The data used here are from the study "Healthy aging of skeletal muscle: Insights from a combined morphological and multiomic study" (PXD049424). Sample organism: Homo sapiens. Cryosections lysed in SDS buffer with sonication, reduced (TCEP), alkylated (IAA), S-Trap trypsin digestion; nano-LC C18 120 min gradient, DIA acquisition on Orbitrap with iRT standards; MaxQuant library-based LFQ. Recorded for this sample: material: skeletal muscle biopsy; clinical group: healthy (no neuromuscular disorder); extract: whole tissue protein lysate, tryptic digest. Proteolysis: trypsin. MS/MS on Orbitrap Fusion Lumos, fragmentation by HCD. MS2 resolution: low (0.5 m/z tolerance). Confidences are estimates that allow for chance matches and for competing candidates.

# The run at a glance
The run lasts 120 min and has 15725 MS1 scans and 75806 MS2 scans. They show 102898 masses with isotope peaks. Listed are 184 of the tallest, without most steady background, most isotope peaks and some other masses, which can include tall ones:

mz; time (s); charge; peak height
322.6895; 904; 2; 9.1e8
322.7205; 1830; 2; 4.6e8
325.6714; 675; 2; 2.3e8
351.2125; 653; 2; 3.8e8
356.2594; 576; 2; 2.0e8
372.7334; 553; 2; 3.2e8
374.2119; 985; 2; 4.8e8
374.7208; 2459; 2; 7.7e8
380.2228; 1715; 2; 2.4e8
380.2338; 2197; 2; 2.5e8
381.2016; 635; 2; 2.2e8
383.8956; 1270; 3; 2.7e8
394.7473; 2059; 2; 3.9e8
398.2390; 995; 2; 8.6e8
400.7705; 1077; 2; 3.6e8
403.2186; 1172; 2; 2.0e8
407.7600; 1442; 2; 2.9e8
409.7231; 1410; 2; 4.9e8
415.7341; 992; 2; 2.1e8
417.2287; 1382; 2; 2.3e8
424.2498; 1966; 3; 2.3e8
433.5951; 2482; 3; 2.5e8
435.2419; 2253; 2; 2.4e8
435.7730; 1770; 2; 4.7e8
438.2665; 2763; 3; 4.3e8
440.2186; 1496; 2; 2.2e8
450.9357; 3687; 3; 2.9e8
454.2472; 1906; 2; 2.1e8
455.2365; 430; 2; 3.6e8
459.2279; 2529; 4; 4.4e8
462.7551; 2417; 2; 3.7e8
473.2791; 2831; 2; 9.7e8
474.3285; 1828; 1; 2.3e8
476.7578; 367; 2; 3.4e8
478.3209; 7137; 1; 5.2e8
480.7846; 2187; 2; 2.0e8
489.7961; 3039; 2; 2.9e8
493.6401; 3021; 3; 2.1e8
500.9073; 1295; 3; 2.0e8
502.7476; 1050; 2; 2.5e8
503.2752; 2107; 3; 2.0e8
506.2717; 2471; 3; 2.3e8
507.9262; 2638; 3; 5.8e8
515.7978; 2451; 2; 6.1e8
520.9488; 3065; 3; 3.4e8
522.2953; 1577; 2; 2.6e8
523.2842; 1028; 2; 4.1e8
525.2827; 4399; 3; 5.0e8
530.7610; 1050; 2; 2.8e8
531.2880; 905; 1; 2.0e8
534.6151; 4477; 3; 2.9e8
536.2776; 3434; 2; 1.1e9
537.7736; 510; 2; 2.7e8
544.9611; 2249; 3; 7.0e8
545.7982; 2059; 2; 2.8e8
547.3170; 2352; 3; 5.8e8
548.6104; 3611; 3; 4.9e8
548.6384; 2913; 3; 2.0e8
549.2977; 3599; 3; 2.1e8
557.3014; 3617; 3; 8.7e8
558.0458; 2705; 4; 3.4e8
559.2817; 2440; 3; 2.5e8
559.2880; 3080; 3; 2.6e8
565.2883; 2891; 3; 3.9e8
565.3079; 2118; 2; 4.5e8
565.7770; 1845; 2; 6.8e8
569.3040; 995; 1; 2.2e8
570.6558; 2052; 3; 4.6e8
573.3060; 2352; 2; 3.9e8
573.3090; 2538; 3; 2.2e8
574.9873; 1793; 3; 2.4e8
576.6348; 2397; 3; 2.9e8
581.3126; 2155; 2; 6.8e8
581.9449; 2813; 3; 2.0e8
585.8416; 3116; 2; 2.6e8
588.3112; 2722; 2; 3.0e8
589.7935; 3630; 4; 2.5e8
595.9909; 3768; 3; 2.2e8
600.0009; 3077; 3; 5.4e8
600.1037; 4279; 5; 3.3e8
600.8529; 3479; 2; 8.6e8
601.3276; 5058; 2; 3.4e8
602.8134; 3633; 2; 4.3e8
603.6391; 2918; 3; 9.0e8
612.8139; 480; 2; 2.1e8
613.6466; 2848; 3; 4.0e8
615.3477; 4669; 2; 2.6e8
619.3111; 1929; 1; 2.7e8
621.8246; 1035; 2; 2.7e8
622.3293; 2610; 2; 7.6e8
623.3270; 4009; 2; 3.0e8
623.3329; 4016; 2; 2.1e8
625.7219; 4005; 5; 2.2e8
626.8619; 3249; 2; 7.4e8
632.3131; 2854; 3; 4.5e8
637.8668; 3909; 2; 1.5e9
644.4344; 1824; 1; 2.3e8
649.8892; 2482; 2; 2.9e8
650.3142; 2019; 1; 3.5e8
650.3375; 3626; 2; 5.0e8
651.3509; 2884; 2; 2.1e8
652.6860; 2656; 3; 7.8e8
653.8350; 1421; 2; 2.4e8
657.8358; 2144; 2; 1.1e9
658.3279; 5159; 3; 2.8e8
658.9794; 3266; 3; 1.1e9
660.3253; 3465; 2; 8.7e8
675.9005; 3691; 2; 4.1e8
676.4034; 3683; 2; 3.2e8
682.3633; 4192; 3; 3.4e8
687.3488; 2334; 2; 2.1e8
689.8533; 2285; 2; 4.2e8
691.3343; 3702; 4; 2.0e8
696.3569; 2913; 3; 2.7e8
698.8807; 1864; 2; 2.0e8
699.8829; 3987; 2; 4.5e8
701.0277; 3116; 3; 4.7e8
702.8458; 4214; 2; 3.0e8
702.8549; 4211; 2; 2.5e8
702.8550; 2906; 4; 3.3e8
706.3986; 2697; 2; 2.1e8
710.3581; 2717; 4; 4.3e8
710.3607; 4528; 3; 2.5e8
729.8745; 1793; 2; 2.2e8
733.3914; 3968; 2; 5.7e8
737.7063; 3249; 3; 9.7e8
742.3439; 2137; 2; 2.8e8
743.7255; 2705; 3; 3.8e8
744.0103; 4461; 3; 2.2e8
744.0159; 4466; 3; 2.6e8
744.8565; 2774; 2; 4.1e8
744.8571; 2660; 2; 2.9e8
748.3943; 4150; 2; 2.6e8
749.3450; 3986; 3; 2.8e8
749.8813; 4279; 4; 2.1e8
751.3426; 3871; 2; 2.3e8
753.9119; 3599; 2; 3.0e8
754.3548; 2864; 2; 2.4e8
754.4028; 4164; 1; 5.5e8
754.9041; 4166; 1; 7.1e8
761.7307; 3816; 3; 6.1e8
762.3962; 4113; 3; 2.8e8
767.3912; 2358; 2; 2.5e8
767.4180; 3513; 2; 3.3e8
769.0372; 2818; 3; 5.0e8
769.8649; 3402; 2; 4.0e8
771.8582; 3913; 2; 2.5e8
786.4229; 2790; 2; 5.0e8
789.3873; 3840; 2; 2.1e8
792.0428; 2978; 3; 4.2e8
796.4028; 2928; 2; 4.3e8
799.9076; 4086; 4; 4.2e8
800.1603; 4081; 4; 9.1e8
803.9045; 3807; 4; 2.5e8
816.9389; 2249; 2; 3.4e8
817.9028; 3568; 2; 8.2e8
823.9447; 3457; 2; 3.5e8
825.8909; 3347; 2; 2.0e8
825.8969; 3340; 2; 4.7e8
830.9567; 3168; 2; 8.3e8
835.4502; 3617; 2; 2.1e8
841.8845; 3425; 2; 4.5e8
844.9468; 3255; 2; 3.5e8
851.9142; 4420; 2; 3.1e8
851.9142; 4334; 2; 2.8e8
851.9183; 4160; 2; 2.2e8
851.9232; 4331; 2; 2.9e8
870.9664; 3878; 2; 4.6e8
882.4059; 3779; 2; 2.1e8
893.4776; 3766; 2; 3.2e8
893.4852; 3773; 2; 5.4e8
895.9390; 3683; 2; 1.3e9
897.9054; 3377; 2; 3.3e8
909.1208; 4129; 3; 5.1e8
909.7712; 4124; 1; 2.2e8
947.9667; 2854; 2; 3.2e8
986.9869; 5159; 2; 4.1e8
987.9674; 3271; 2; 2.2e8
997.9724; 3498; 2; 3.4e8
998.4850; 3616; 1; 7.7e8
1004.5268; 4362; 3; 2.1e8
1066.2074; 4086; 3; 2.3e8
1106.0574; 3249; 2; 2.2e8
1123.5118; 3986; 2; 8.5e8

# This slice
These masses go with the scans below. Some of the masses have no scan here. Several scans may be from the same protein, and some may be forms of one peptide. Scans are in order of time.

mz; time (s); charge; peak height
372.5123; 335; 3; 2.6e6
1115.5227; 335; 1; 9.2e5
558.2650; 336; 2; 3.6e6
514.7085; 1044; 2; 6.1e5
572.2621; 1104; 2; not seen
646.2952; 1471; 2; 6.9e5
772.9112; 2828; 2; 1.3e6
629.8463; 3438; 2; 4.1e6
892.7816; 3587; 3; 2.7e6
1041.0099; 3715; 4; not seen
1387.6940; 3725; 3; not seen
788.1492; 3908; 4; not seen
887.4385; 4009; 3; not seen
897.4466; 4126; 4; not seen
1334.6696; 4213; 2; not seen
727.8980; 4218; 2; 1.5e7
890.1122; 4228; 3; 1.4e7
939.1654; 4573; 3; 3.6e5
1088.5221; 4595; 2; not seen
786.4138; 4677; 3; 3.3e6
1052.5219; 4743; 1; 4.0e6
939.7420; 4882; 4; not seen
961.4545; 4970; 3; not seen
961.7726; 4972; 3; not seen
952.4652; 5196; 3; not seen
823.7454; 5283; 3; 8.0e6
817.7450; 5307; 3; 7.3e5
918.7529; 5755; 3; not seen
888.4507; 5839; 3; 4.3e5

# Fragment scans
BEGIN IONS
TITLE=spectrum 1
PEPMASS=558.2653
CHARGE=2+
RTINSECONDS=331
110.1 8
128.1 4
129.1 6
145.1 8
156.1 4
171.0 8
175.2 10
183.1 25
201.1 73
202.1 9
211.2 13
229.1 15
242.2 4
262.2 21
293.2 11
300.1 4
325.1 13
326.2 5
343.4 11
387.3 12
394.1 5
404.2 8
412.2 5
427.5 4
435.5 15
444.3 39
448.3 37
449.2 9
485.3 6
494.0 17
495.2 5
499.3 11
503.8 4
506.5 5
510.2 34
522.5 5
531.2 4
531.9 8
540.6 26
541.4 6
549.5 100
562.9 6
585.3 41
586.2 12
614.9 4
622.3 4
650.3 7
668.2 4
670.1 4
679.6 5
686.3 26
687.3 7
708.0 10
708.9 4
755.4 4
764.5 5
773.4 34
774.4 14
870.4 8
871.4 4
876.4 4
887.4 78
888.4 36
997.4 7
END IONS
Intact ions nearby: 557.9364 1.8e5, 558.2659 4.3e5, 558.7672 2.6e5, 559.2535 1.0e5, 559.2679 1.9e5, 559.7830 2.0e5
Fragment assignments: 175.2 y1; 262.2 y2; 448.3 y3; 585.3 y4; 293.2 y4^2; 686.3 y5; 773.4 y6; 387.3 y6^2; 887.4 y7; 444.3 y7^2; 494.0 y8^2; 229.1 b2; 531.2 b5; 755.4 y6-H2O; 870.4 y7-NH3; 211.2 b2-H2O; 325.1 b3-H2O; 412.2 b4-H2O; 650.3 b6-H2O; 201.1 a2; 549.5 p-H2O^2; 110.1 immonium H; 449.2 y3 isotope; 586.2 y4 isotope; 687.3 y5 isotope; 774.4 y6 isotope; 871.4 y7-NH3 isotope; 888.4 y7 isotope
Proposed sequence: EVNSTHWSR (prob. 0.99)
Protein: Titin (TTN, Q8WZ42)

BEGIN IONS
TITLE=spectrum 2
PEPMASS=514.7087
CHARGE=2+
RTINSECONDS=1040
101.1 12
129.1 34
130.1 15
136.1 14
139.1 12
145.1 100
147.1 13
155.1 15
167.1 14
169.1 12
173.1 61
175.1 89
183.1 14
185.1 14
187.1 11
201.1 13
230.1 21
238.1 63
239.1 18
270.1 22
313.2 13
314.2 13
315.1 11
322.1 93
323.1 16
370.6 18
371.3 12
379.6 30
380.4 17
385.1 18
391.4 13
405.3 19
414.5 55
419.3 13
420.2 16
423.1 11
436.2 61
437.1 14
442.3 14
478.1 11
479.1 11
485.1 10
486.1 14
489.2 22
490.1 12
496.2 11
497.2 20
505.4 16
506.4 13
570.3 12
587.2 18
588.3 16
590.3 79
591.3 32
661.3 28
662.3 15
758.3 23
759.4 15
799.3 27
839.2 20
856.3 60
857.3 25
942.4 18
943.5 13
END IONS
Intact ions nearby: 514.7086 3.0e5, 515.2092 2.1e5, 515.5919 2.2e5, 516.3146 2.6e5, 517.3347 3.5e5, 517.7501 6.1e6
Fragment assignments: 175.1 y1; 322.1 y2; 436.2 y3; 587.2 y4; 799.3 y6; 856.3 y7; 173.1 b2; 230.1 b3; 442.3 b5; 155.1 b2-H2O; 145.1 a2; 437.1 y3 isotope; 857.3 y7 isotope
Proposed sequence: TAGPDC[+47.9847]NFR (prob. 0.90)
Protein: Titin (TTN, Q8WZ42)

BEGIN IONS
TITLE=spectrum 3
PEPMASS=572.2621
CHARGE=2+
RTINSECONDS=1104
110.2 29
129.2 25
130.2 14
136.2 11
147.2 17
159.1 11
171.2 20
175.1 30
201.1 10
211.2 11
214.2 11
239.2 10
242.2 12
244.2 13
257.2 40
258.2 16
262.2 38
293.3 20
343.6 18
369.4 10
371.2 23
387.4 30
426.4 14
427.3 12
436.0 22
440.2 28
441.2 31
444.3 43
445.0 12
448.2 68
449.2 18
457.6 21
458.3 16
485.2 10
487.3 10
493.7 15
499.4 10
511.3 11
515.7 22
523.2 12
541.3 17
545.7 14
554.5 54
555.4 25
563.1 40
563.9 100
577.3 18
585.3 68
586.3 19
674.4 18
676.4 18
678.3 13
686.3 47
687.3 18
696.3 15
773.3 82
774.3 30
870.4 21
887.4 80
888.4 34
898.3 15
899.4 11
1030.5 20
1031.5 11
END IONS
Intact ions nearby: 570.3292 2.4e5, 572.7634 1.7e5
Compared with scan 1, this peptide measures about 27.99 Da heavier. Recurring here: that scan's y4, y4^2, y5, y6, y6^2, y7, y7^2 and y8^2. Shifted by that mass: that scan's b2 to 257.2.
Fragment assignments: 175.1 y1; 262.2 y2; 448.2 y3; 585.3 y4; 293.3 y4^2; 686.3 y5; 773.3 y6; 387.4 y6^2; 887.4 y7; 444.3 y7^2; 493.7 y8^2; 257.2 b2; 371.2 b3; 458.3 b4; 696.3 b6; 870.4 y7-NH3; 440.2 b4-H2O; 441.2 b4-NH3; 541.3 b5-H2O; 678.3 b6-H2O; 563.1 p-H2O^2; 110.2 immonium H; 159.1 immonium W; 449.2 y3 isotope; 586.3 y4 isotope; 687.3 y5 isotope; 774.3 y6 isotope; 888.4 y7 isotope
Proposed sequence: [+27.9949]-EVNSTHWSR (prob. 0.90)
Protein: Titin (TTN, Q8WZ42)

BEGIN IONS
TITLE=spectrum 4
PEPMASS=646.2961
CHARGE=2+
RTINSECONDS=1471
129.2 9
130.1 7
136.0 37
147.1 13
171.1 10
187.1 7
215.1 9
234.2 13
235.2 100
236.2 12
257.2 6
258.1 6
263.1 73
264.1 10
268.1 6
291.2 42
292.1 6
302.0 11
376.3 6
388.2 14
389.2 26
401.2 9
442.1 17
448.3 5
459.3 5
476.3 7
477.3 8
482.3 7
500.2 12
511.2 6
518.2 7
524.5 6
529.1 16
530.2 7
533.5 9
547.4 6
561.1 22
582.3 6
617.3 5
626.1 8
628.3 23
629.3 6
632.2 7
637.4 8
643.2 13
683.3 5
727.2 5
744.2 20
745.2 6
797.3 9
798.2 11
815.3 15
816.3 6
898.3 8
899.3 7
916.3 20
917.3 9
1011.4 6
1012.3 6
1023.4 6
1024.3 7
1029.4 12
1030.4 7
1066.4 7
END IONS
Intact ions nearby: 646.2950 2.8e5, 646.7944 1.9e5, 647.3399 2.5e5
Fragment assignments: 147.1 y1; 234.2 y2; 291.2 y3; 442.1 y4; 529.1 y5; 643.2 y6; 744.2 y7; 815.3 y8; 916.3 y9; 1029.4 y10; 263.1 b2; 376.3 b3; 477.3 b4; 129.2 y1-H2O; 511.2 y5-H2O; 626.1 y6-NH3; 727.2 y7-NH3; 797.3 y8-H2O; 798.2 y8-NH3; 898.3 y9-H2O; 1011.4 y10-H2O; 1012.3 y10-NH3; 459.3 b4-H2O; 235.2 a2; 637.4 p-H2O^2; 745.2 y7 isotope; 816.3 y8 isotope; 917.3 y9 isotope
Proposed sequence: YVITATNSC[+47.9847]GSK (prob. 0.90)
Protein: Titin (TTN, Q8WZ42)

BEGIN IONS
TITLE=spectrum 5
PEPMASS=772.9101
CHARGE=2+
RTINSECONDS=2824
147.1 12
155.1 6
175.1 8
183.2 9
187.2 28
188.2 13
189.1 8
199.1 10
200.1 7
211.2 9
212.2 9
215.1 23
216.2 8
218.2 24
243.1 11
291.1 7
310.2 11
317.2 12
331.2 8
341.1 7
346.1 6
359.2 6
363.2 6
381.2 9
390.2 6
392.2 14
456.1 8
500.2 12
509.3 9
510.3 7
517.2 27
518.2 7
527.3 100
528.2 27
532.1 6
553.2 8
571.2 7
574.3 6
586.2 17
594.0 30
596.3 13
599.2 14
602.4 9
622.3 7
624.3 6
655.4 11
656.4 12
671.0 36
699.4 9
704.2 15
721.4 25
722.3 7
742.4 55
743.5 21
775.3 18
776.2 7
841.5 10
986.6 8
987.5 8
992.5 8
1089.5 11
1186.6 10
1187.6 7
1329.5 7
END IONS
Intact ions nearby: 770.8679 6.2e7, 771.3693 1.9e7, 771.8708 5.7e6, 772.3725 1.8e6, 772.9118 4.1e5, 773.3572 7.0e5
Fragment assignments: 147.1 y1; 218.2 y2; 317.2 y3; 527.3 y5; 655.4 y6; 742.4 y7; 841.5 y8; 992.5 y9; 1089.5 y10; 1186.6 y11; 594.0 y11^2; 622.3 y12^2; 671.0 y13^2; 699.4 y14^2; 359.2 b4; 456.1 b5; 553.2 b6; 704.2 b7; 509.3 y5-H2O; 187.2 b2-H2O; 341.1 b4-H2O; 331.2 a4; 775.3 a8; 528.2 y5 isotope; 743.5 y7 isotope; 1187.6 y11 isotope
Proposed sequence: FGPGPPC[+47.9847]VSKPLVAK (prob. 0.90)
Protein: Titin (TTN, Q8WZ42)

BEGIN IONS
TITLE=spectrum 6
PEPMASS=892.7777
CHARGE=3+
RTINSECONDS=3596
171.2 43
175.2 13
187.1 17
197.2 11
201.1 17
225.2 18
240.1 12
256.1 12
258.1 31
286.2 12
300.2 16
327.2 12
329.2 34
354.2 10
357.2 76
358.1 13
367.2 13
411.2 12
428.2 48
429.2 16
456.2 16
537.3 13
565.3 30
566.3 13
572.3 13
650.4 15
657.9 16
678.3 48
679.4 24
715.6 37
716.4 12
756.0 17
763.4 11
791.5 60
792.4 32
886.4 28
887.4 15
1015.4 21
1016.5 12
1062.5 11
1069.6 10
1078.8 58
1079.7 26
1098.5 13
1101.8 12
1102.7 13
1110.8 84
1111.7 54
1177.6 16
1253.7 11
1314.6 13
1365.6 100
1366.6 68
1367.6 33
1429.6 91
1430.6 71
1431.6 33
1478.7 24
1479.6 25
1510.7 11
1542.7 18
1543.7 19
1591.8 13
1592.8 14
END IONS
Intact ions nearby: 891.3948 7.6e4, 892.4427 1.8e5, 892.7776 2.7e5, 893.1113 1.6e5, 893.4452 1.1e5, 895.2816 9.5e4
Fragment assignments: 175.2 y1; 572.3 y4; 886.4 y7; 1015.4 y8; 1429.6 y12; 715.6 y12^2; 1542.7 y13; 1110.8 y19^2; 171.2 b2; 300.2 b3; 357.2 b4; 456.2 b5; 1177.6 b22^2; 1314.6 y11-H2O; 329.2 a4; 428.2 a5; 358.1 b4 isotope; 887.4 y7 isotope; 1016.5 y8 isotope; 1430.6 y12 isotope; 1543.7 y13 isotope
Proposed sequence: VAEGVPTTQHLLPGLM[+15.9949]EGQEYSFR at M+1 (prob. 0.85); alternatively none of these (prob. 0.15)
Protein: Titin (TTN, Q8WZ42)

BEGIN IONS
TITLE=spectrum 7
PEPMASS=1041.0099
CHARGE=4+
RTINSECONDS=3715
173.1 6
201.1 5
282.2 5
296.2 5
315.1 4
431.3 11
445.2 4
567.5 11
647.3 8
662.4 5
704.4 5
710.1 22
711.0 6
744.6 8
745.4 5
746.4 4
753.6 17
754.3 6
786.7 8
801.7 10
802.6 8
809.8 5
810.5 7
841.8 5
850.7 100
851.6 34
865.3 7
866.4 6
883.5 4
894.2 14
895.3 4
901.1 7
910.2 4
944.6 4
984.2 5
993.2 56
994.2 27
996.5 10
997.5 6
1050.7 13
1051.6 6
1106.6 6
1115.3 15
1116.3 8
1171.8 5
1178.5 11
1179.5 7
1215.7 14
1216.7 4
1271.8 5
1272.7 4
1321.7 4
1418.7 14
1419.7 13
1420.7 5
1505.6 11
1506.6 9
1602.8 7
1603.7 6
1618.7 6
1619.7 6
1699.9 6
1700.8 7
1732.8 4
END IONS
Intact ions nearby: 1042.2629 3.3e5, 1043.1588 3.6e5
Fragment assignments: 431.3 y4; 647.3 y6; 883.5 y8; 996.5 y9; 1321.7 y12; 1418.7 y13; 710.1 y13^2; 1505.6 y14; 753.6 y14^2; 1699.9 y16; 850.7 y16^2; 894.2 y17^2; 944.6 y18^2; 993.2 y19^2; 1050.7 y20^2; 1115.3 y21^2; 1171.8 y22^2; 201.1 b2; 445.2 b4; 1619.7 b16; 1732.8 b17; 173.1 a2; 997.5 y9 isotope; 1419.7 y13 isotope; 1700.8 y16 isotope
Proposed sequence: AEN[+0.9840]EAGVGHPSEPTEILSIEDPTSPPSPPLDLHVTDAGRK (prob. 0.30); alternatively AENEAGVGHPSEPTEILSIEDPTSPPSPPLDLHVTDAGRK at M+1 (prob. 0.10); alternatively none of these (prob. 0.60)
Protein: Titin (TTN, Q8WZ42), if the peptide is right

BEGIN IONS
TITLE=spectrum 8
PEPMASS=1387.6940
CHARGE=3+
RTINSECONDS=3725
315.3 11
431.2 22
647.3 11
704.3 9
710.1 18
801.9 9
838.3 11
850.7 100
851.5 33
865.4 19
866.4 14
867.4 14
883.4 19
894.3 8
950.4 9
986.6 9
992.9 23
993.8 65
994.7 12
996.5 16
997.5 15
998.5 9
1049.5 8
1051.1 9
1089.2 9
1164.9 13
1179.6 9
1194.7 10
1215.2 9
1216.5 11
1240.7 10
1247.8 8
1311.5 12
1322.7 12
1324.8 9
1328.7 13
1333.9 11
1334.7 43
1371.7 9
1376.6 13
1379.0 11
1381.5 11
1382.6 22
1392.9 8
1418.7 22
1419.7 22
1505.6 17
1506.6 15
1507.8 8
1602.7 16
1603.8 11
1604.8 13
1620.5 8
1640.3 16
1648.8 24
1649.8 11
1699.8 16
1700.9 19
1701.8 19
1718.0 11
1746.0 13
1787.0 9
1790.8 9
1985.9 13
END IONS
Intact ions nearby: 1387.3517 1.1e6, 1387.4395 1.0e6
Fragment assignments: 431.2 y4; 647.3 y6; 883.4 y8; 996.5 y9; 1418.7 y13; 1602.7 y15; 801.9 y15^2; 1699.8 y16; 850.7 y16^2; 1787.0 y17; 992.9 y19^2; 1215.2 y23^2; 1392.9 y26^2; 1648.8 y31^2; 1049.5 b11; 1376.6 b14; 1505.6 b15; 1371.7 b27^2; 1790.8 a18; 865.4 b9 or y8-H2O; 1381.5 p-H2O^3; 1506.6 b15 isotope; 1603.8 y15 isotope; 1700.9 y16 isotope
Proposed sequence: AENEAGVGHPSEPTEILSIEDPTSPPSPPLDLHVTDAGRK at M+1 (prob. 0.85); alternatively none of these (prob. 0.15)
Protein: Titin (TTN, Q8WZ42)

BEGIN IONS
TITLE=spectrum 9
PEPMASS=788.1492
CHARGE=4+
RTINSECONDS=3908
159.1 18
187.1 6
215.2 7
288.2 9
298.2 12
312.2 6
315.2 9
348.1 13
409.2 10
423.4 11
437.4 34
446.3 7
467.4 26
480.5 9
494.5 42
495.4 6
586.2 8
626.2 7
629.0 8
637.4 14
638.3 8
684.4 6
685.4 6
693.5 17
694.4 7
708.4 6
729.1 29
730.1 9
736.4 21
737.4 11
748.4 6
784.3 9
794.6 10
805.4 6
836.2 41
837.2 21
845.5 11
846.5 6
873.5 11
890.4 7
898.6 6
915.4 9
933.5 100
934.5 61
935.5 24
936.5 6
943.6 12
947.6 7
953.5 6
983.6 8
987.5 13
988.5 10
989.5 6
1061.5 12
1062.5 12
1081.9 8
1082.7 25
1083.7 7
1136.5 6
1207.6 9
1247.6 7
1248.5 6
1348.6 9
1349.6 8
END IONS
Fragment assignments: 348.1 y4; 626.2 y6; 933.5 y9; 467.4 y9^2; 1061.5 y10; 1247.6 y11; 1348.6 y12; 947.6 y17^2; 1081.9 y20^2; 1207.6 y22^2; 805.4 y22^3; 409.2 b4; 637.4 b6; 736.4 b7; 873.5 b8; 437.4 b8^2; 987.5 b9; 494.5 b9^2; 629.0 b12^2; 693.5 b13^2; 729.1 b14^2; 794.6 b15^2; 915.4 y9-H2O; 708.4 a7; 159.1 immonium W; 638.3 b6 isotope; 737.4 b7 isotope; 934.5 y9 isotope; 988.5 b9 isotope; 1248.5 y11 isotope; 1349.6 y12 isotope
Proposed sequence: PPVDVEVHNPTAEAMTITWKPPLYDGGSK (prob. 0.99)
Protein: Titin (TTN, Q8WZ42)

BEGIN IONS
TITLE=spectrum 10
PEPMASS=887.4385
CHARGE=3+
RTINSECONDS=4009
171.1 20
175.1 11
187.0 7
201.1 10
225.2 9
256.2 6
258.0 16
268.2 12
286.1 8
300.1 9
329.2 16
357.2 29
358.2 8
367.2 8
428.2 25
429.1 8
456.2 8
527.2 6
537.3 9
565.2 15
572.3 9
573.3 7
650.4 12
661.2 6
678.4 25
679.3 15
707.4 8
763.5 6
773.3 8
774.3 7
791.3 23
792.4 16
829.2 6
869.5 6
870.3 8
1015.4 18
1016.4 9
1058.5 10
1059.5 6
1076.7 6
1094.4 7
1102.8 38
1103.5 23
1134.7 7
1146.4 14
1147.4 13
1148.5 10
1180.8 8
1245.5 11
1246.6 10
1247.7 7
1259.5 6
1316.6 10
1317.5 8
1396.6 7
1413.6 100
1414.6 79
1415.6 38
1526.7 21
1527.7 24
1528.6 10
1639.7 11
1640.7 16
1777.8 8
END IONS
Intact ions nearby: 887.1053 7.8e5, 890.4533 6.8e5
Fragment assignments: 175.1 y1; 572.3 y4; 829.2 y6; 1015.4 y8; 1146.4 y9; 1259.5 y10; 1316.6 y11; 1413.6 y12; 707.4 y12^2; 1526.7 y13; 1639.7 y14; 1102.8 y19^2; 1245.5 y22^2; 171.1 b2; 300.1 b3; 357.2 b4; 456.2 b5; 1134.7 b11; 1247.7 b12; 869.5 y7-NH3; 1396.6 y12-NH3; 329.2 a4; 428.2 a5; 358.2 b4 isotope; 1016.4 y8 isotope; 1317.5 y11 isotope; 1414.6 y12 isotope; 1527.7 y13 isotope
Proposed sequence: VAEGVPTTQ[+0.9840]HLLPGLMEGQEYSFR (prob. 0.80); alternatively none of these (prob. 0.20)
Protein: Titin (TTN, Q8WZ42), if the peptide is right

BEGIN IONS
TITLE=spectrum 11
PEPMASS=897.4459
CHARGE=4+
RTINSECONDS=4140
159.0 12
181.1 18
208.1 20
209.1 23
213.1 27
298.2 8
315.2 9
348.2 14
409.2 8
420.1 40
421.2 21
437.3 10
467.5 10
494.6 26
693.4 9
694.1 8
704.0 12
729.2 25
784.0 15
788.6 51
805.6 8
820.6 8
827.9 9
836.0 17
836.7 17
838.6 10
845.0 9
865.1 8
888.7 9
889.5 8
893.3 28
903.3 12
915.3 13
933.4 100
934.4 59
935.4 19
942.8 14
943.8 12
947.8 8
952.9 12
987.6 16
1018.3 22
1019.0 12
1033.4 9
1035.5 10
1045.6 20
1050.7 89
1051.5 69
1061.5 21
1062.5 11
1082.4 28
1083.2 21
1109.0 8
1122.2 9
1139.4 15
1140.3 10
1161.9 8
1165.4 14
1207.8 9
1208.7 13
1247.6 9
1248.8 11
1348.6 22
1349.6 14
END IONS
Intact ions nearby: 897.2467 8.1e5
Compared with scan 9, this peptide measures about 437.19 Da heavier. Recurring here: that scan's y4, y9, y10, y11, y12, y22^2 and y22^3.
Fragment assignments: 348.2 y4; 933.4 y9; 1061.5 y10; 1247.6 y11; 1348.6 y12; 1033.4 y19^2; 1139.4 y21^2; 1207.8 y22^2; 805.6 y22^3; 952.9 y26^3; 1018.3 y28^3; 1050.7 y29^3; 208.1 b2-H2O; 209.1 b2-NH3; 420.1 b4-H2O; 159.0 immonium W; 934.4 y9 isotope; 1062.5 y10 isotope; 1349.6 y12 isotope
Proposed sequence: QPPDPPVDVEVHNPTAEAMTITWKPPLYDGGSK (prob. 0.99)
Protein: Titin (TTN, Q8WZ42)

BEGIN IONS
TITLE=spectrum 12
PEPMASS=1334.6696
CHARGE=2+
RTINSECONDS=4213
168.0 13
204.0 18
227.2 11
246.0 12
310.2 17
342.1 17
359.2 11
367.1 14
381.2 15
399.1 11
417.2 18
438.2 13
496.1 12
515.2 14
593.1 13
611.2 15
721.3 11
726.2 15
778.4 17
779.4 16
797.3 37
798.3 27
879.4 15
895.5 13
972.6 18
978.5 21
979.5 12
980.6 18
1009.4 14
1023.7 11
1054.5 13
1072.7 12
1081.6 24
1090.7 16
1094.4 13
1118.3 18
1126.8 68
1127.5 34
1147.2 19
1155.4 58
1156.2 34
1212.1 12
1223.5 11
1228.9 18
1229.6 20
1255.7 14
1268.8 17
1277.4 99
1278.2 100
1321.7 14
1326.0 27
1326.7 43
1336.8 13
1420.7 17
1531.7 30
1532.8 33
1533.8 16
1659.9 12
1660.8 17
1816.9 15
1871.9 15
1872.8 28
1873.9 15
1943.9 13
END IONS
Fragment assignments: 246.0 y2; 359.2 y3; 778.4 y7; 879.4 y8; 978.5 y9; 1321.7 y12; 1531.7 y14; 1659.9 y15; 1871.9 y17; 1126.8 y21^2; 1228.9 y23^2; 1277.4 y24^2; 417.2 b4; 611.2 b6; 726.2 b7; 797.3 b8; 1009.4 b10; 895.5 b17^2; 1212.1 b23^2; 342.1 b3-H2O; 399.1 b4-H2O; 496.1 b5-H2O; 593.1 b6-H2O; 1872.8 b18-H2O; 1155.4 y22^2 or b22^2; 979.5 y9 isotope; 1532.8 y14 isotope
Proposed sequence: DPFGPPDAPDKPIVEDVTSNSMLVK (prob. 0.99)
Protein: Titin (TTN, Q8WZ42)

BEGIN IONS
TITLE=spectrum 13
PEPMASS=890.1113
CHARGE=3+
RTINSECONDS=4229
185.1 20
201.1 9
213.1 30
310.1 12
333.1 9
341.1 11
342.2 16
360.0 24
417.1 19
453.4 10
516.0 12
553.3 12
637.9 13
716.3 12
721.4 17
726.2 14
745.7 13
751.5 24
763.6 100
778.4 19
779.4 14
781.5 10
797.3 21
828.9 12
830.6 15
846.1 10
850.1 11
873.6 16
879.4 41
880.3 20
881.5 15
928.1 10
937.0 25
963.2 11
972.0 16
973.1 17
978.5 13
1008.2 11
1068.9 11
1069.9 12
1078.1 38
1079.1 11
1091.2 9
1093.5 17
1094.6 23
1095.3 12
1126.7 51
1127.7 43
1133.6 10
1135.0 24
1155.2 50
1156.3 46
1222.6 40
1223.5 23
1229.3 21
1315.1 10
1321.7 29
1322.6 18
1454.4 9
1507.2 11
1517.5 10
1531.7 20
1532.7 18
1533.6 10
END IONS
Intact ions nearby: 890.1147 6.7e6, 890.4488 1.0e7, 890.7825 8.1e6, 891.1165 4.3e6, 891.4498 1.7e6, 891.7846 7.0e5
The same neutral mass as scan 12, in a different charge state and at about the same time. The peaks in common include that scan's b7, b8, y7, y8, y9, y12, y14 and y21^2.
Fragment assignments: 778.4 y7; 879.4 y8; 978.5 y9; 1093.5 y10; 1222.6 y11; 1321.7 y12; 1531.7 y14; 830.6 y15^2; 972.0 y18^2; 1078.1 y20^2; 1126.7 y21^2; 751.5 y21^3; 1155.2 y22^2; 213.1 b2; 360.0 b3; 417.1 b4; 726.2 b7; 797.3 b8; 846.1 b16^2; 185.1 a2; 342.2 y3-NH3 or b3-H2O; 937.0 y17^2 or b18-H2O^2; 880.3 y8 isotope; 1223.5 y11 isotope; 1322.6 y12 isotope; 1532.7 y14 isotope
Proposed sequence: DPFGPPDAPDKPIVEDVTSNSMLVK (prob. 0.99)
Protein: Titin (TTN, Q8WZ42)

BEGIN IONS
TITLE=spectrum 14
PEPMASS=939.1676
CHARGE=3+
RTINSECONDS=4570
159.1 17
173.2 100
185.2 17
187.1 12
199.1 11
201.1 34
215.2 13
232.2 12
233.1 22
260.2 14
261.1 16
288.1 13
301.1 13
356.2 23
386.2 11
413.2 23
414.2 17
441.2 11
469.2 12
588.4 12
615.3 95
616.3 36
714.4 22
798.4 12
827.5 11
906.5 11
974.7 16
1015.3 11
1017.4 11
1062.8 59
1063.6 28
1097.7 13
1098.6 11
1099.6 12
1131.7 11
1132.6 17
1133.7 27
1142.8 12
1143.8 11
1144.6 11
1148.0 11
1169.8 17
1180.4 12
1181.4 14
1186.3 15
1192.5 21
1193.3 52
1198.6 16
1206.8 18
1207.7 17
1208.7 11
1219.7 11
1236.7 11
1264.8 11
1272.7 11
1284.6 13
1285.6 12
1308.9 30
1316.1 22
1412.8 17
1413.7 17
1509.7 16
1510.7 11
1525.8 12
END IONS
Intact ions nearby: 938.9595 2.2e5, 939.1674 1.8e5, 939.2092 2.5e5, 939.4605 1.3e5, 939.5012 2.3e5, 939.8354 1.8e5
Fragment assignments: 615.3 y5; 714.4 y6; 827.5 y7; 1169.8 y10; 1284.6 y11; 1412.8 y12; 1525.8 y13; 1062.8 y18^2; 1264.8 y22^2; 201.1 b2; 288.1 b3; 173.2 a2; 260.2 y2 or a3; 159.1 immonium W; 616.3 y5 isotope; 1285.6 y11 isotope; 1413.7 y12 isotope
Proposed sequence: SISGSPYPTITWIKDENVIVPEEIK (prob. 0.99)
Protein: Titin (TTN, Q8WZ42)

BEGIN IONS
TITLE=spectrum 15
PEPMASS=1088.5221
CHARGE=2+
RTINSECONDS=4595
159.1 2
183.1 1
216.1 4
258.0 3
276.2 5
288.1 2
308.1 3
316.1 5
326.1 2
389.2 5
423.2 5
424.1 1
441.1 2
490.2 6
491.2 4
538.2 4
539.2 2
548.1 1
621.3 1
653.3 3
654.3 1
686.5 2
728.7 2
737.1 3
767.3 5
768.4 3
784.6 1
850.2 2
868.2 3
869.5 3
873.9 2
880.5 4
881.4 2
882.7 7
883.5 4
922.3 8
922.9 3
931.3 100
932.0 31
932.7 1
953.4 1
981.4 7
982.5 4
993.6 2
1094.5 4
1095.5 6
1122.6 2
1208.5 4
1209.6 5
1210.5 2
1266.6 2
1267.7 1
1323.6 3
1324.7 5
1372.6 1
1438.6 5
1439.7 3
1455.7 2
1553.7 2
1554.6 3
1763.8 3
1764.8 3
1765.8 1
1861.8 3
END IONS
Fragment assignments: 276.2 y2; 389.2 y3; 490.2 y4; 653.3 y5; 767.3 y6; 880.5 y7; 993.6 y8; 1209.6 y10; 1323.6 y12; 1438.6 y13; 1553.7 y14; 1763.8 y16; 931.3 y17^2; 316.1 b2; 258.0 y2-H2O; 288.1 a2; 922.3 y17-H2O^2 or y17-NH3^2; 654.3 y5 isotope; 768.4 y6 isotope; 881.4 y7 isotope; 1210.5 y10 isotope; 1439.7 y13 isotope; 1554.6 y14 isotope; 1764.8 y16 isotope
Proposed sequence: WEPPLDDGGSEIINYTLEK (prob. 0.99)
Protein: Titin (TTN, Q8WZ42)

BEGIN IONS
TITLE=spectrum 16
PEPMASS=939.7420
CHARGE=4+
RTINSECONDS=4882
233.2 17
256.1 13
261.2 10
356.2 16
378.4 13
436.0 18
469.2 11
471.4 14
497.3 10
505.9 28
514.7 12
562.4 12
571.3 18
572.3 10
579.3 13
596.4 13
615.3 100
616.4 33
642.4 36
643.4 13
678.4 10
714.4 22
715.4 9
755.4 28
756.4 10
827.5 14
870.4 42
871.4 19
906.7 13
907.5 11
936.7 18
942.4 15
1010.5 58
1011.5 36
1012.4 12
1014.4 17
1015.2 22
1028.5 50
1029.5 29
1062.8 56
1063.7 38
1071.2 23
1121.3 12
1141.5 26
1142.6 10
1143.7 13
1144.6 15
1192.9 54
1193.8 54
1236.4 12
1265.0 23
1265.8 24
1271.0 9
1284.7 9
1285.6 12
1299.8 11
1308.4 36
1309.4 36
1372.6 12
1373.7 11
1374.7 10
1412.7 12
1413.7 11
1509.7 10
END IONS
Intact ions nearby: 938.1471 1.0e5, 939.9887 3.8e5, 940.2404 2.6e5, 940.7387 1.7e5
Compared with scan 14, the neutral mass is about 940.46 Da heavier. Recurring here: scan 14's y5, y6, y7, y11, y12, y18^2 and y22^2. Shifted by that mass: scan 14's b2 to 1141.5 (b11 here).
Fragment assignments: 615.3 y5; 714.4 y6; 827.5 y7; 1284.7 y11; 1412.7 y12; 1062.8 y18^2; 1144.6 y19^2; 1192.9 y20^2; 1236.4 y21^2; 1265.0 y22^2; 1308.4 y23^2; 571.3 b5; 642.4 b6; 755.4 b7; 378.4 b7^2; 870.4 b8; 436.0 b8^2; 471.4 b9^2; 1028.5 b10; 514.7 b10^2; 1141.5 b11; 1285.6 b13; 1372.6 b14; 1010.5 b10-H2O; 616.4 y5 isotope; 715.4 y6 isotope; 756.4 b7 isotope; 871.4 b8 isotope; 1011.5 b10-H2O isotope; 1029.5 b10 isotope; 1142.6 b11 isotope; 1373.7 b14 isotope; 1413.7 y12 isotope
Proposed sequence: RGDEIALDASISGSPYPTITWIKDENVIVPEEIK (prob. 0.99)
Protein: Titin (TTN, Q8WZ42)

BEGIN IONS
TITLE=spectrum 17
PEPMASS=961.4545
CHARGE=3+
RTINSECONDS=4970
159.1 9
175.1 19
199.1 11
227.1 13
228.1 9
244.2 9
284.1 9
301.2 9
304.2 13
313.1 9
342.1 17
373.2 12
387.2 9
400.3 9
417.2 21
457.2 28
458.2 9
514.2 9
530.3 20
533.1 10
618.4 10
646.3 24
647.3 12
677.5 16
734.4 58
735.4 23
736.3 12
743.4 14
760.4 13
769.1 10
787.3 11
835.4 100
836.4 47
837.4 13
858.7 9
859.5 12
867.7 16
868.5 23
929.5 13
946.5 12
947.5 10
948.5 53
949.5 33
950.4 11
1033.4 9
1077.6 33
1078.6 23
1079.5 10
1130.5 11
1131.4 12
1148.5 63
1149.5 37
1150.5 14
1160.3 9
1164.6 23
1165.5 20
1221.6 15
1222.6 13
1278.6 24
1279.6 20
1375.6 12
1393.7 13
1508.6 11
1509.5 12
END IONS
Fragment assignments: 175.1 y1; 304.2 y2; 417.2 y3; 530.3 y4; 677.5 y5; 734.4 y6; 835.4 y7; 948.5 y8; 1077.6 y9; 1164.6 y10; 1221.6 y11; 1278.6 y12; 1393.7 y13; 1508.6 y14; 533.1 b4; 646.3 b5; 760.4 b6; 946.5 b7; 1033.4 b8; 1148.5 b9; 743.4 b6-NH3; 929.5 b7-NH3; 1130.5 b9-H2O; 1131.4 b9-NH3; 159.1 immonium W; 647.3 b5 isotope; 735.4 y6 isotope; 836.4 y7 isotope; 949.5 y8 isotope; 1078.6 y9 isotope; 1149.5 b9 isotope; 1165.5 y10 isotope; 1222.6 y11 isotope; 1279.6 y12 isotope; 1509.5 y14 isotope
Proposed sequence: KMC[+57.0215]LLNWSDPEDDGGSEITGFIIER (prob. 0.99)
Protein: Titin (TTN, Q8WZ42)

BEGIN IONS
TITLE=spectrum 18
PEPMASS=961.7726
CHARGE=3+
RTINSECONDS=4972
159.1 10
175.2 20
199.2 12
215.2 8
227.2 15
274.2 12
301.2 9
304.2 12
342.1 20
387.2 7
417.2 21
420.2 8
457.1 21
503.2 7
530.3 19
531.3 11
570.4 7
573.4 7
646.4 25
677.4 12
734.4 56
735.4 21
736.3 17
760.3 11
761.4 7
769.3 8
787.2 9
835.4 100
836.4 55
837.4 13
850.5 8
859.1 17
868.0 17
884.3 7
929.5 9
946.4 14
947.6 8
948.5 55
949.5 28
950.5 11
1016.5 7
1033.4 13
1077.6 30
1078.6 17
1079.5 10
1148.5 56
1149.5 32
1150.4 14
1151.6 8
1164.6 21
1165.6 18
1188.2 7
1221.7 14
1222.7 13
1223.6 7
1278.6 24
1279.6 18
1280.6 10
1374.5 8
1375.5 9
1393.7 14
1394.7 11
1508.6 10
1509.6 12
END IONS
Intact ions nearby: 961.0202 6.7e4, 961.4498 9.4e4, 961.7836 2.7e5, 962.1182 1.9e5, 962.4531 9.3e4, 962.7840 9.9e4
Relative to scan 17, the neutral mass is about 0.95 Da heavier. Shared peaks include scan 17's y7, y8, y9, y10, y11, y12, y13 and y14.
Fragment assignments: 175.2 y1; 304.2 y2; 417.2 y3; 530.3 y4; 677.4 y5; 734.4 y6; 835.4 y7; 948.5 y8; 1077.6 y9; 1164.6 y10; 1221.7 y11; 1278.6 y12; 1393.7 y13; 1508.6 y14; 868.0 y16^2; 420.2 b3; 646.4 b5; 761.4 b6; 1375.5 b11; 859.1 y16-H2O^2; 929.5 b7-H2O; 159.1 immonium W; 735.4 y6 isotope; 836.4 y7 isotope; 949.5 y8 isotope; 1078.6 y9 isotope; 1165.6 y10 isotope; 1222.7 y11 isotope; 1279.6 y12 isotope; 1394.7 y13 isotope
Proposed sequence: KMC[+57.0215]LLN[+0.9840]WSDPEDDGGSEITGFIIER (prob. 0.70); alternatively KMC[+57.0215]LLNWSDPEDDGGSEITGFIIER at M+1 (prob. 0.15); alternatively none of these (prob. 0.15)
Protein: Titin (TTN, Q8WZ42)

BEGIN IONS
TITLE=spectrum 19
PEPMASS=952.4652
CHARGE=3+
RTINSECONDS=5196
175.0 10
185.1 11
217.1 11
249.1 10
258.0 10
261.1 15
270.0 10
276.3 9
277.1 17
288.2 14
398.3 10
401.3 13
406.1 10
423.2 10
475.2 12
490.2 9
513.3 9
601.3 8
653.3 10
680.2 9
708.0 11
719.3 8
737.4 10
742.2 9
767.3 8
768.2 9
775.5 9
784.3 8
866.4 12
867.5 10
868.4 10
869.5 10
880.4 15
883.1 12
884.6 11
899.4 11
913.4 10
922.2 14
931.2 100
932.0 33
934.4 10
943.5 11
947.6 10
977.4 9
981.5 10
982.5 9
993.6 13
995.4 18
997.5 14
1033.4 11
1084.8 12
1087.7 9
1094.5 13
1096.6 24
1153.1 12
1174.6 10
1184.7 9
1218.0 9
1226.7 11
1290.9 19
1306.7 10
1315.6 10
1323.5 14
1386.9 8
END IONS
Relative to scan 15, the neutral mass is about 679.34 Da heavier. Shared peaks include scan 15's y2, y4, y5, y7, y8, y12 and y17^2.
Fragment assignments: 276.3 y2; 490.2 y4; 653.3 y5; 880.4 y7; 993.6 y8; 1323.5 y12; 931.2 y17^2; 288.2 b3; 401.3 b4; 680.2 b6; 866.4 b7; 1290.9 b23^2; 1306.7 y12-NH3; 977.4 b8-H2O; 1174.6 b21-H2O^2; 767.3 y6 or b13^2; 995.4 b8 or y18^2
Proposed sequence: TSVLC[+47.9847]KWEPPLDDGGSEIINYTLEK (prob. 0.85); alternatively none of these (prob. 0.15)
Protein: Titin (TTN, Q8WZ42)

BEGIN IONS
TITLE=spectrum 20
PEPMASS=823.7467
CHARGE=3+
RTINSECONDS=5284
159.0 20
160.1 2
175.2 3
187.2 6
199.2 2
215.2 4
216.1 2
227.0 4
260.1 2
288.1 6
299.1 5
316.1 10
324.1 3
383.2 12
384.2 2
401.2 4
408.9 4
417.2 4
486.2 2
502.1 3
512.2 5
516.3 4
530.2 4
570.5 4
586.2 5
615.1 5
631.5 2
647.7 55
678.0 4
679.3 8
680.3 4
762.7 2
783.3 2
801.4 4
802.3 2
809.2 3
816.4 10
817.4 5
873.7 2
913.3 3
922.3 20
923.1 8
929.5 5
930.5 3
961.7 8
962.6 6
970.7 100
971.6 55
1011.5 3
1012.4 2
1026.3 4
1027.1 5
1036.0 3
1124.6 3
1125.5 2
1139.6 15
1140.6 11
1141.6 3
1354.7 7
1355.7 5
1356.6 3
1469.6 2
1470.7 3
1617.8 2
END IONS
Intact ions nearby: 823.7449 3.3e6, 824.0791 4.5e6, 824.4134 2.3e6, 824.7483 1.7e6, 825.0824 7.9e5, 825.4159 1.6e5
Fragment assignments: 175.2 y1; 417.2 y3; 516.3 y4; 679.3 y5; 816.4 y6; 929.5 y7; 1139.6 y9; 570.5 y9^2; 1354.7 y12; 678.0 y12^2; 1469.6 y13; 922.3 y16^2; 970.7 y17^2; 647.7 y17^3; 215.2 b2; 401.2 b3; 530.2 b4; 1027.1 b18^2; 961.7 y17-H2O^2; 383.2 b3-H2O; 512.2 b4-H2O; 159.0 immonium W; 384.2 b3-H2O isotope; 680.3 y5 isotope; 817.4 y6 isotope; 930.5 y7 isotope; 1140.6 y9 isotope; 1355.7 y12 isotope
Proposed sequence: LTWEPPEFDGGTPILHYVLER (prob. 0.90)
Protein: Titin (TTN, Q8WZ42)

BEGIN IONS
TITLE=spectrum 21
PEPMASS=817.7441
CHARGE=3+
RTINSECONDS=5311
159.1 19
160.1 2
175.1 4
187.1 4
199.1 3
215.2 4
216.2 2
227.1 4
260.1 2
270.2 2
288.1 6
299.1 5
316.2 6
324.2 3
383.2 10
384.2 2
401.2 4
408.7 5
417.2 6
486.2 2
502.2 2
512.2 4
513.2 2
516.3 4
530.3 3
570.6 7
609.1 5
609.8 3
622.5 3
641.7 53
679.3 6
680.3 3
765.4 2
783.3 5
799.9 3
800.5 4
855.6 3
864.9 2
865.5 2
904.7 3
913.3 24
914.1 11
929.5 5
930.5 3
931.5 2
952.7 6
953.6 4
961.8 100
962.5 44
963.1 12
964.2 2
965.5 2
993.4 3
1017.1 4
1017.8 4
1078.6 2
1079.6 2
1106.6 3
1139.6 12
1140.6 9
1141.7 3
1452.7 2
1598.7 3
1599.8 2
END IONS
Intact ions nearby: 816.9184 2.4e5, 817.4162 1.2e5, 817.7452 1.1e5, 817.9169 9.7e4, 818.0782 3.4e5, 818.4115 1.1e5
Compared with scan 20, this peptide measures about 18.01 Da lighter. Recurring here: scan 20's b3, b4, y1, y3, y4, y5, y7 and y9. Moved by the same mass, divided by the ion's charge: scan 20's y16^2 to 913.3, y17^2 to 961.8, y17^3 to 641.7.
Fragment assignments: 175.1 y1; 417.2 y3; 516.3 y4; 679.3 y5; 929.5 y7; 1139.6 y9; 1598.7 y14; 799.9 y14^2; 913.3 y16^2; 961.8 y17^2; 641.7 y17^3; 215.2 b2; 401.2 b3; 530.3 b4; 383.2 b3-H2O; 512.2 b4-H2O; 187.1 a2; 502.2 a4; 159.1 immonium W; 384.2 b3-H2O isotope; 930.5 y7 isotope; 1140.6 y9 isotope; 1599.8 y14 isotope
Proposed sequence: LTWEPPEFD[-18.0106]GGTPILHYVLER (prob. 0.60); alternatively LTWEPPEFDGGT[-18.0106]PILHYVLER (prob. 0.15); alternatively LTWEPPE[-18.0106]FDGGTPILHYVLER (prob. 0.05); alternatively none of these (prob. 0.20)
Protein: Titin (TTN, Q8WZ42)

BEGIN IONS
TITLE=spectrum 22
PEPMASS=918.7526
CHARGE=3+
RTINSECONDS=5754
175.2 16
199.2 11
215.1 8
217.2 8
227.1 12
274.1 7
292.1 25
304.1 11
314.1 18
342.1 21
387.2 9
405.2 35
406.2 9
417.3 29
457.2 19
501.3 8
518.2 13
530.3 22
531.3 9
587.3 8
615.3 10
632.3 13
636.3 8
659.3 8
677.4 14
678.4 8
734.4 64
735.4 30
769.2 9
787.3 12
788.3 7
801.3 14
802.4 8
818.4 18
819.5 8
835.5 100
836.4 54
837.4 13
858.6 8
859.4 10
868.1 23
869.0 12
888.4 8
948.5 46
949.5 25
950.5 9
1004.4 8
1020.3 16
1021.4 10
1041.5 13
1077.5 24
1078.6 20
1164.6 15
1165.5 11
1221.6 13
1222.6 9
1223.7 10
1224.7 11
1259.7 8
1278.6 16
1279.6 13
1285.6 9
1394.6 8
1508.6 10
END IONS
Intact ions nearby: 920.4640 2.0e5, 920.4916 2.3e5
Against scan 17, this peptide measures about 128.11 Da lighter. The peaks in common include that scan's y6, y7, y8, y9, y10, y11, y12 and y14. Shifted by that mass: that scan's b4 to 405.2 (b3 here), b5 to 518.2 (b4 here), b6 to 632.3 (b5 here), b7 to 818.4 (b6 here), b9 to 1020.3 (b8 here).
Fragment assignments: 175.2 y1; 304.1 y2; 417.3 y3; 530.3 y4; 677.4 y5; 734.4 y6; 835.5 y7; 948.5 y8; 1077.5 y9; 1164.6 y10; 1221.6 y11; 1278.6 y12; 1508.6 y14; 868.1 y16^2; 292.1 b2; 405.2 b3; 518.2 b4; 632.3 b5; 818.4 b6; 1020.3 b8; 659.3 y5-H2O; 274.1 b2-H2O; 387.2 b3-H2O; 801.3 b6-NH3; 888.4 b7-NH3; 406.2 b3 isotope; 531.3 y4 isotope; 735.4 y6 isotope; 802.4 b6-NH3 isotope; 836.4 y7 isotope; 949.5 y8 isotope; 1021.4 b8 isotope; 1078.6 y9 isotope; 1165.5 y10 isotope; 1222.6 y11 isotope; 1279.6 y12 isotope
Proposed sequence: MC[+57.0215]LLNWSDPEDDGGSEITGFIIER (prob. 0.99)
Protein: Titin (TTN, Q8WZ42)

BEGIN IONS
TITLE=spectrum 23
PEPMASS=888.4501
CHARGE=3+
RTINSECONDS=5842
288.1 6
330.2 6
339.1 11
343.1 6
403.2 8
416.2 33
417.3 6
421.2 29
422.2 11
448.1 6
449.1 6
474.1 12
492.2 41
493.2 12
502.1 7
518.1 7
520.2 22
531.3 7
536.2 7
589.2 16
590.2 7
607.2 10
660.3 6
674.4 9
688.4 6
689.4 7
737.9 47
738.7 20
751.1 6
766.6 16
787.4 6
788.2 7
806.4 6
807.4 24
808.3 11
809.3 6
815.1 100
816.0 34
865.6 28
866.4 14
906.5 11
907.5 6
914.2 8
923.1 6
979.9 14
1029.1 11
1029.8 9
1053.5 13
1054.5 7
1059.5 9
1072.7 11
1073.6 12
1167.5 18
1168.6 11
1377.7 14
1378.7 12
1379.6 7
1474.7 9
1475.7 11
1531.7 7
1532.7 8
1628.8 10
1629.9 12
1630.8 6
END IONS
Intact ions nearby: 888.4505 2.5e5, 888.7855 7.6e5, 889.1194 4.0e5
Fragment assignments: 416.2 y3; 531.3 y4; 660.3 y5; 807.4 y6; 906.5 y7; 1053.5 y8; 1167.5 y9; 1377.7 y11; 689.4 y11^2; 1474.7 y12; 737.9 y12^2; 1531.7 y13; 766.6 y13^2; 1628.8 y14; 815.1 y14^2; 865.6 y15^2; 923.1 y16^2; 979.9 y17^2; 1029.1 y18^2; 1072.7 y19^2; 421.2 b4; 520.2 b5; 607.2 b6; 914.2 y16-H2O^2; 403.2 b4-H2O; 502.1 b5-H2O; 589.2 b6-H2O; 688.4 b7-H2O; 492.2 a5 or y12^3; 417.3 y3 isotope; 422.2 b4 isotope; 590.2 b6-H2O isotope; 808.3 y6 isotope; 907.5 y7 isotope; 1054.5 y8 isotope; 1168.6 y9 isotope; 1378.7 y11 isotope; 1532.7 y13 isotope; 1629.9 y14 isotope
Proposed sequence: APC[+47.9847]TVSVLDTPGPPINFVFEDIRK (prob. 0.85); alternatively none of these (prob. 0.15)
Protein: Titin (TTN, Q8WZ42)

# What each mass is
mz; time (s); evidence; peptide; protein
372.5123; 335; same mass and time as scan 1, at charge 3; EVNSTHWSR; TTN
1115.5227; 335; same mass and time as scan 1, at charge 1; EVNSTHWSR; TTN
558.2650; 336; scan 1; EVNSTHWSR; TTN
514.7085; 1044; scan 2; TAGPDC[+47.9847]NFR; TTN
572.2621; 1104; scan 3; [+27.9949]-EVNSTHWSR; TTN
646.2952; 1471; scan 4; YVITATNSC[+47.9847]GSK; TTN
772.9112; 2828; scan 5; FGPGPPC[+47.9847]VSKPLVAK; TTN
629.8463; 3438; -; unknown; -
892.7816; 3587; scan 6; VAEGVPTTQHLLPGLM[+15.9949]EGQEYSFR at M+1; TTN
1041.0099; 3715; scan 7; AEN[+0.9840]EAGVGHPSEPTEILSIEDPTSPPSPPLDLHVTDAGRK (only a guess); TTN, if the peptide is right
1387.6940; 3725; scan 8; AENEAGVGHPSEPTEILSIEDPTSPPSPPLDLHVTDAGRK at M+1; TTN
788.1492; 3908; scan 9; PPVDVEVHNPTAEAMTITWKPPLYDGGSK; TTN
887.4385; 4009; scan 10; VAEGVPTTQ[+0.9840]HLLPGLMEGQEYSFR (uncertain); TTN, if the peptide is right
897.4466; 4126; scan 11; QPPDPPVDVEVHNPTAEAMTITWKPPLYDGGSK; TTN
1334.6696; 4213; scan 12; DPFGPPDAPDKPIVEDVTSNSMLVK; TTN
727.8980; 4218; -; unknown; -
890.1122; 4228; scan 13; DPFGPPDAPDKPIVEDVTSNSMLVK; TTN
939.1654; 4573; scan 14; SISGSPYPTITWIKDENVIVPEEIK; TTN
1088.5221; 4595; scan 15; WEPPLDDGGSEIINYTLEK; TTN
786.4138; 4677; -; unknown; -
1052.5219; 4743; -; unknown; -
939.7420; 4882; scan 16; RGDEIALDASISGSPYPTITWIKDENVIVPEEIK; TTN
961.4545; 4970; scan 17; KMC[+57.0215]LLNWSDPEDDGGSEITGFIIER; TTN
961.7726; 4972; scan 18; KMC[+57.0215]LLN[+0.9840]WSDPEDDGGSEITGFIIER (modification uncertain); TTN
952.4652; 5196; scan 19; TSVLC[+47.9847]KWEPPLDDGGSEIINYTLEK; TTN
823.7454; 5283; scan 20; LTWEPPEFDGGTPILHYVLER; TTN
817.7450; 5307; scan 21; LTWEPPEFD[-18.0106]GGTPILHYVLER (site uncertain); TTN
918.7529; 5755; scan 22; MC[+57.0215]LLNWSDPEDDGGSEITGFIIER; TTN
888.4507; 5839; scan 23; APC[+47.9847]TVSVLDTPGPPINFVFEDIRK; TTN

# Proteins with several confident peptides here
- Scans 1, 2, 3, 4, 5, 6, 8, 9, 11, 12, 13, 14, 15, 16, 17, 18, 19, 20, 21, 22 and 23: 17 peptides of Titin (TTN, Q8WZ42). These scans cover residues 14960-14983, 15163-15171, 15187-15226, 15425-15445, 15505-15537, 15620-15653, 15719-15767, 15810-15849, 15869-15877, 16101-16112 and 16138-16162 of its 34350 residues. Scans 7 and 10 may belong here too.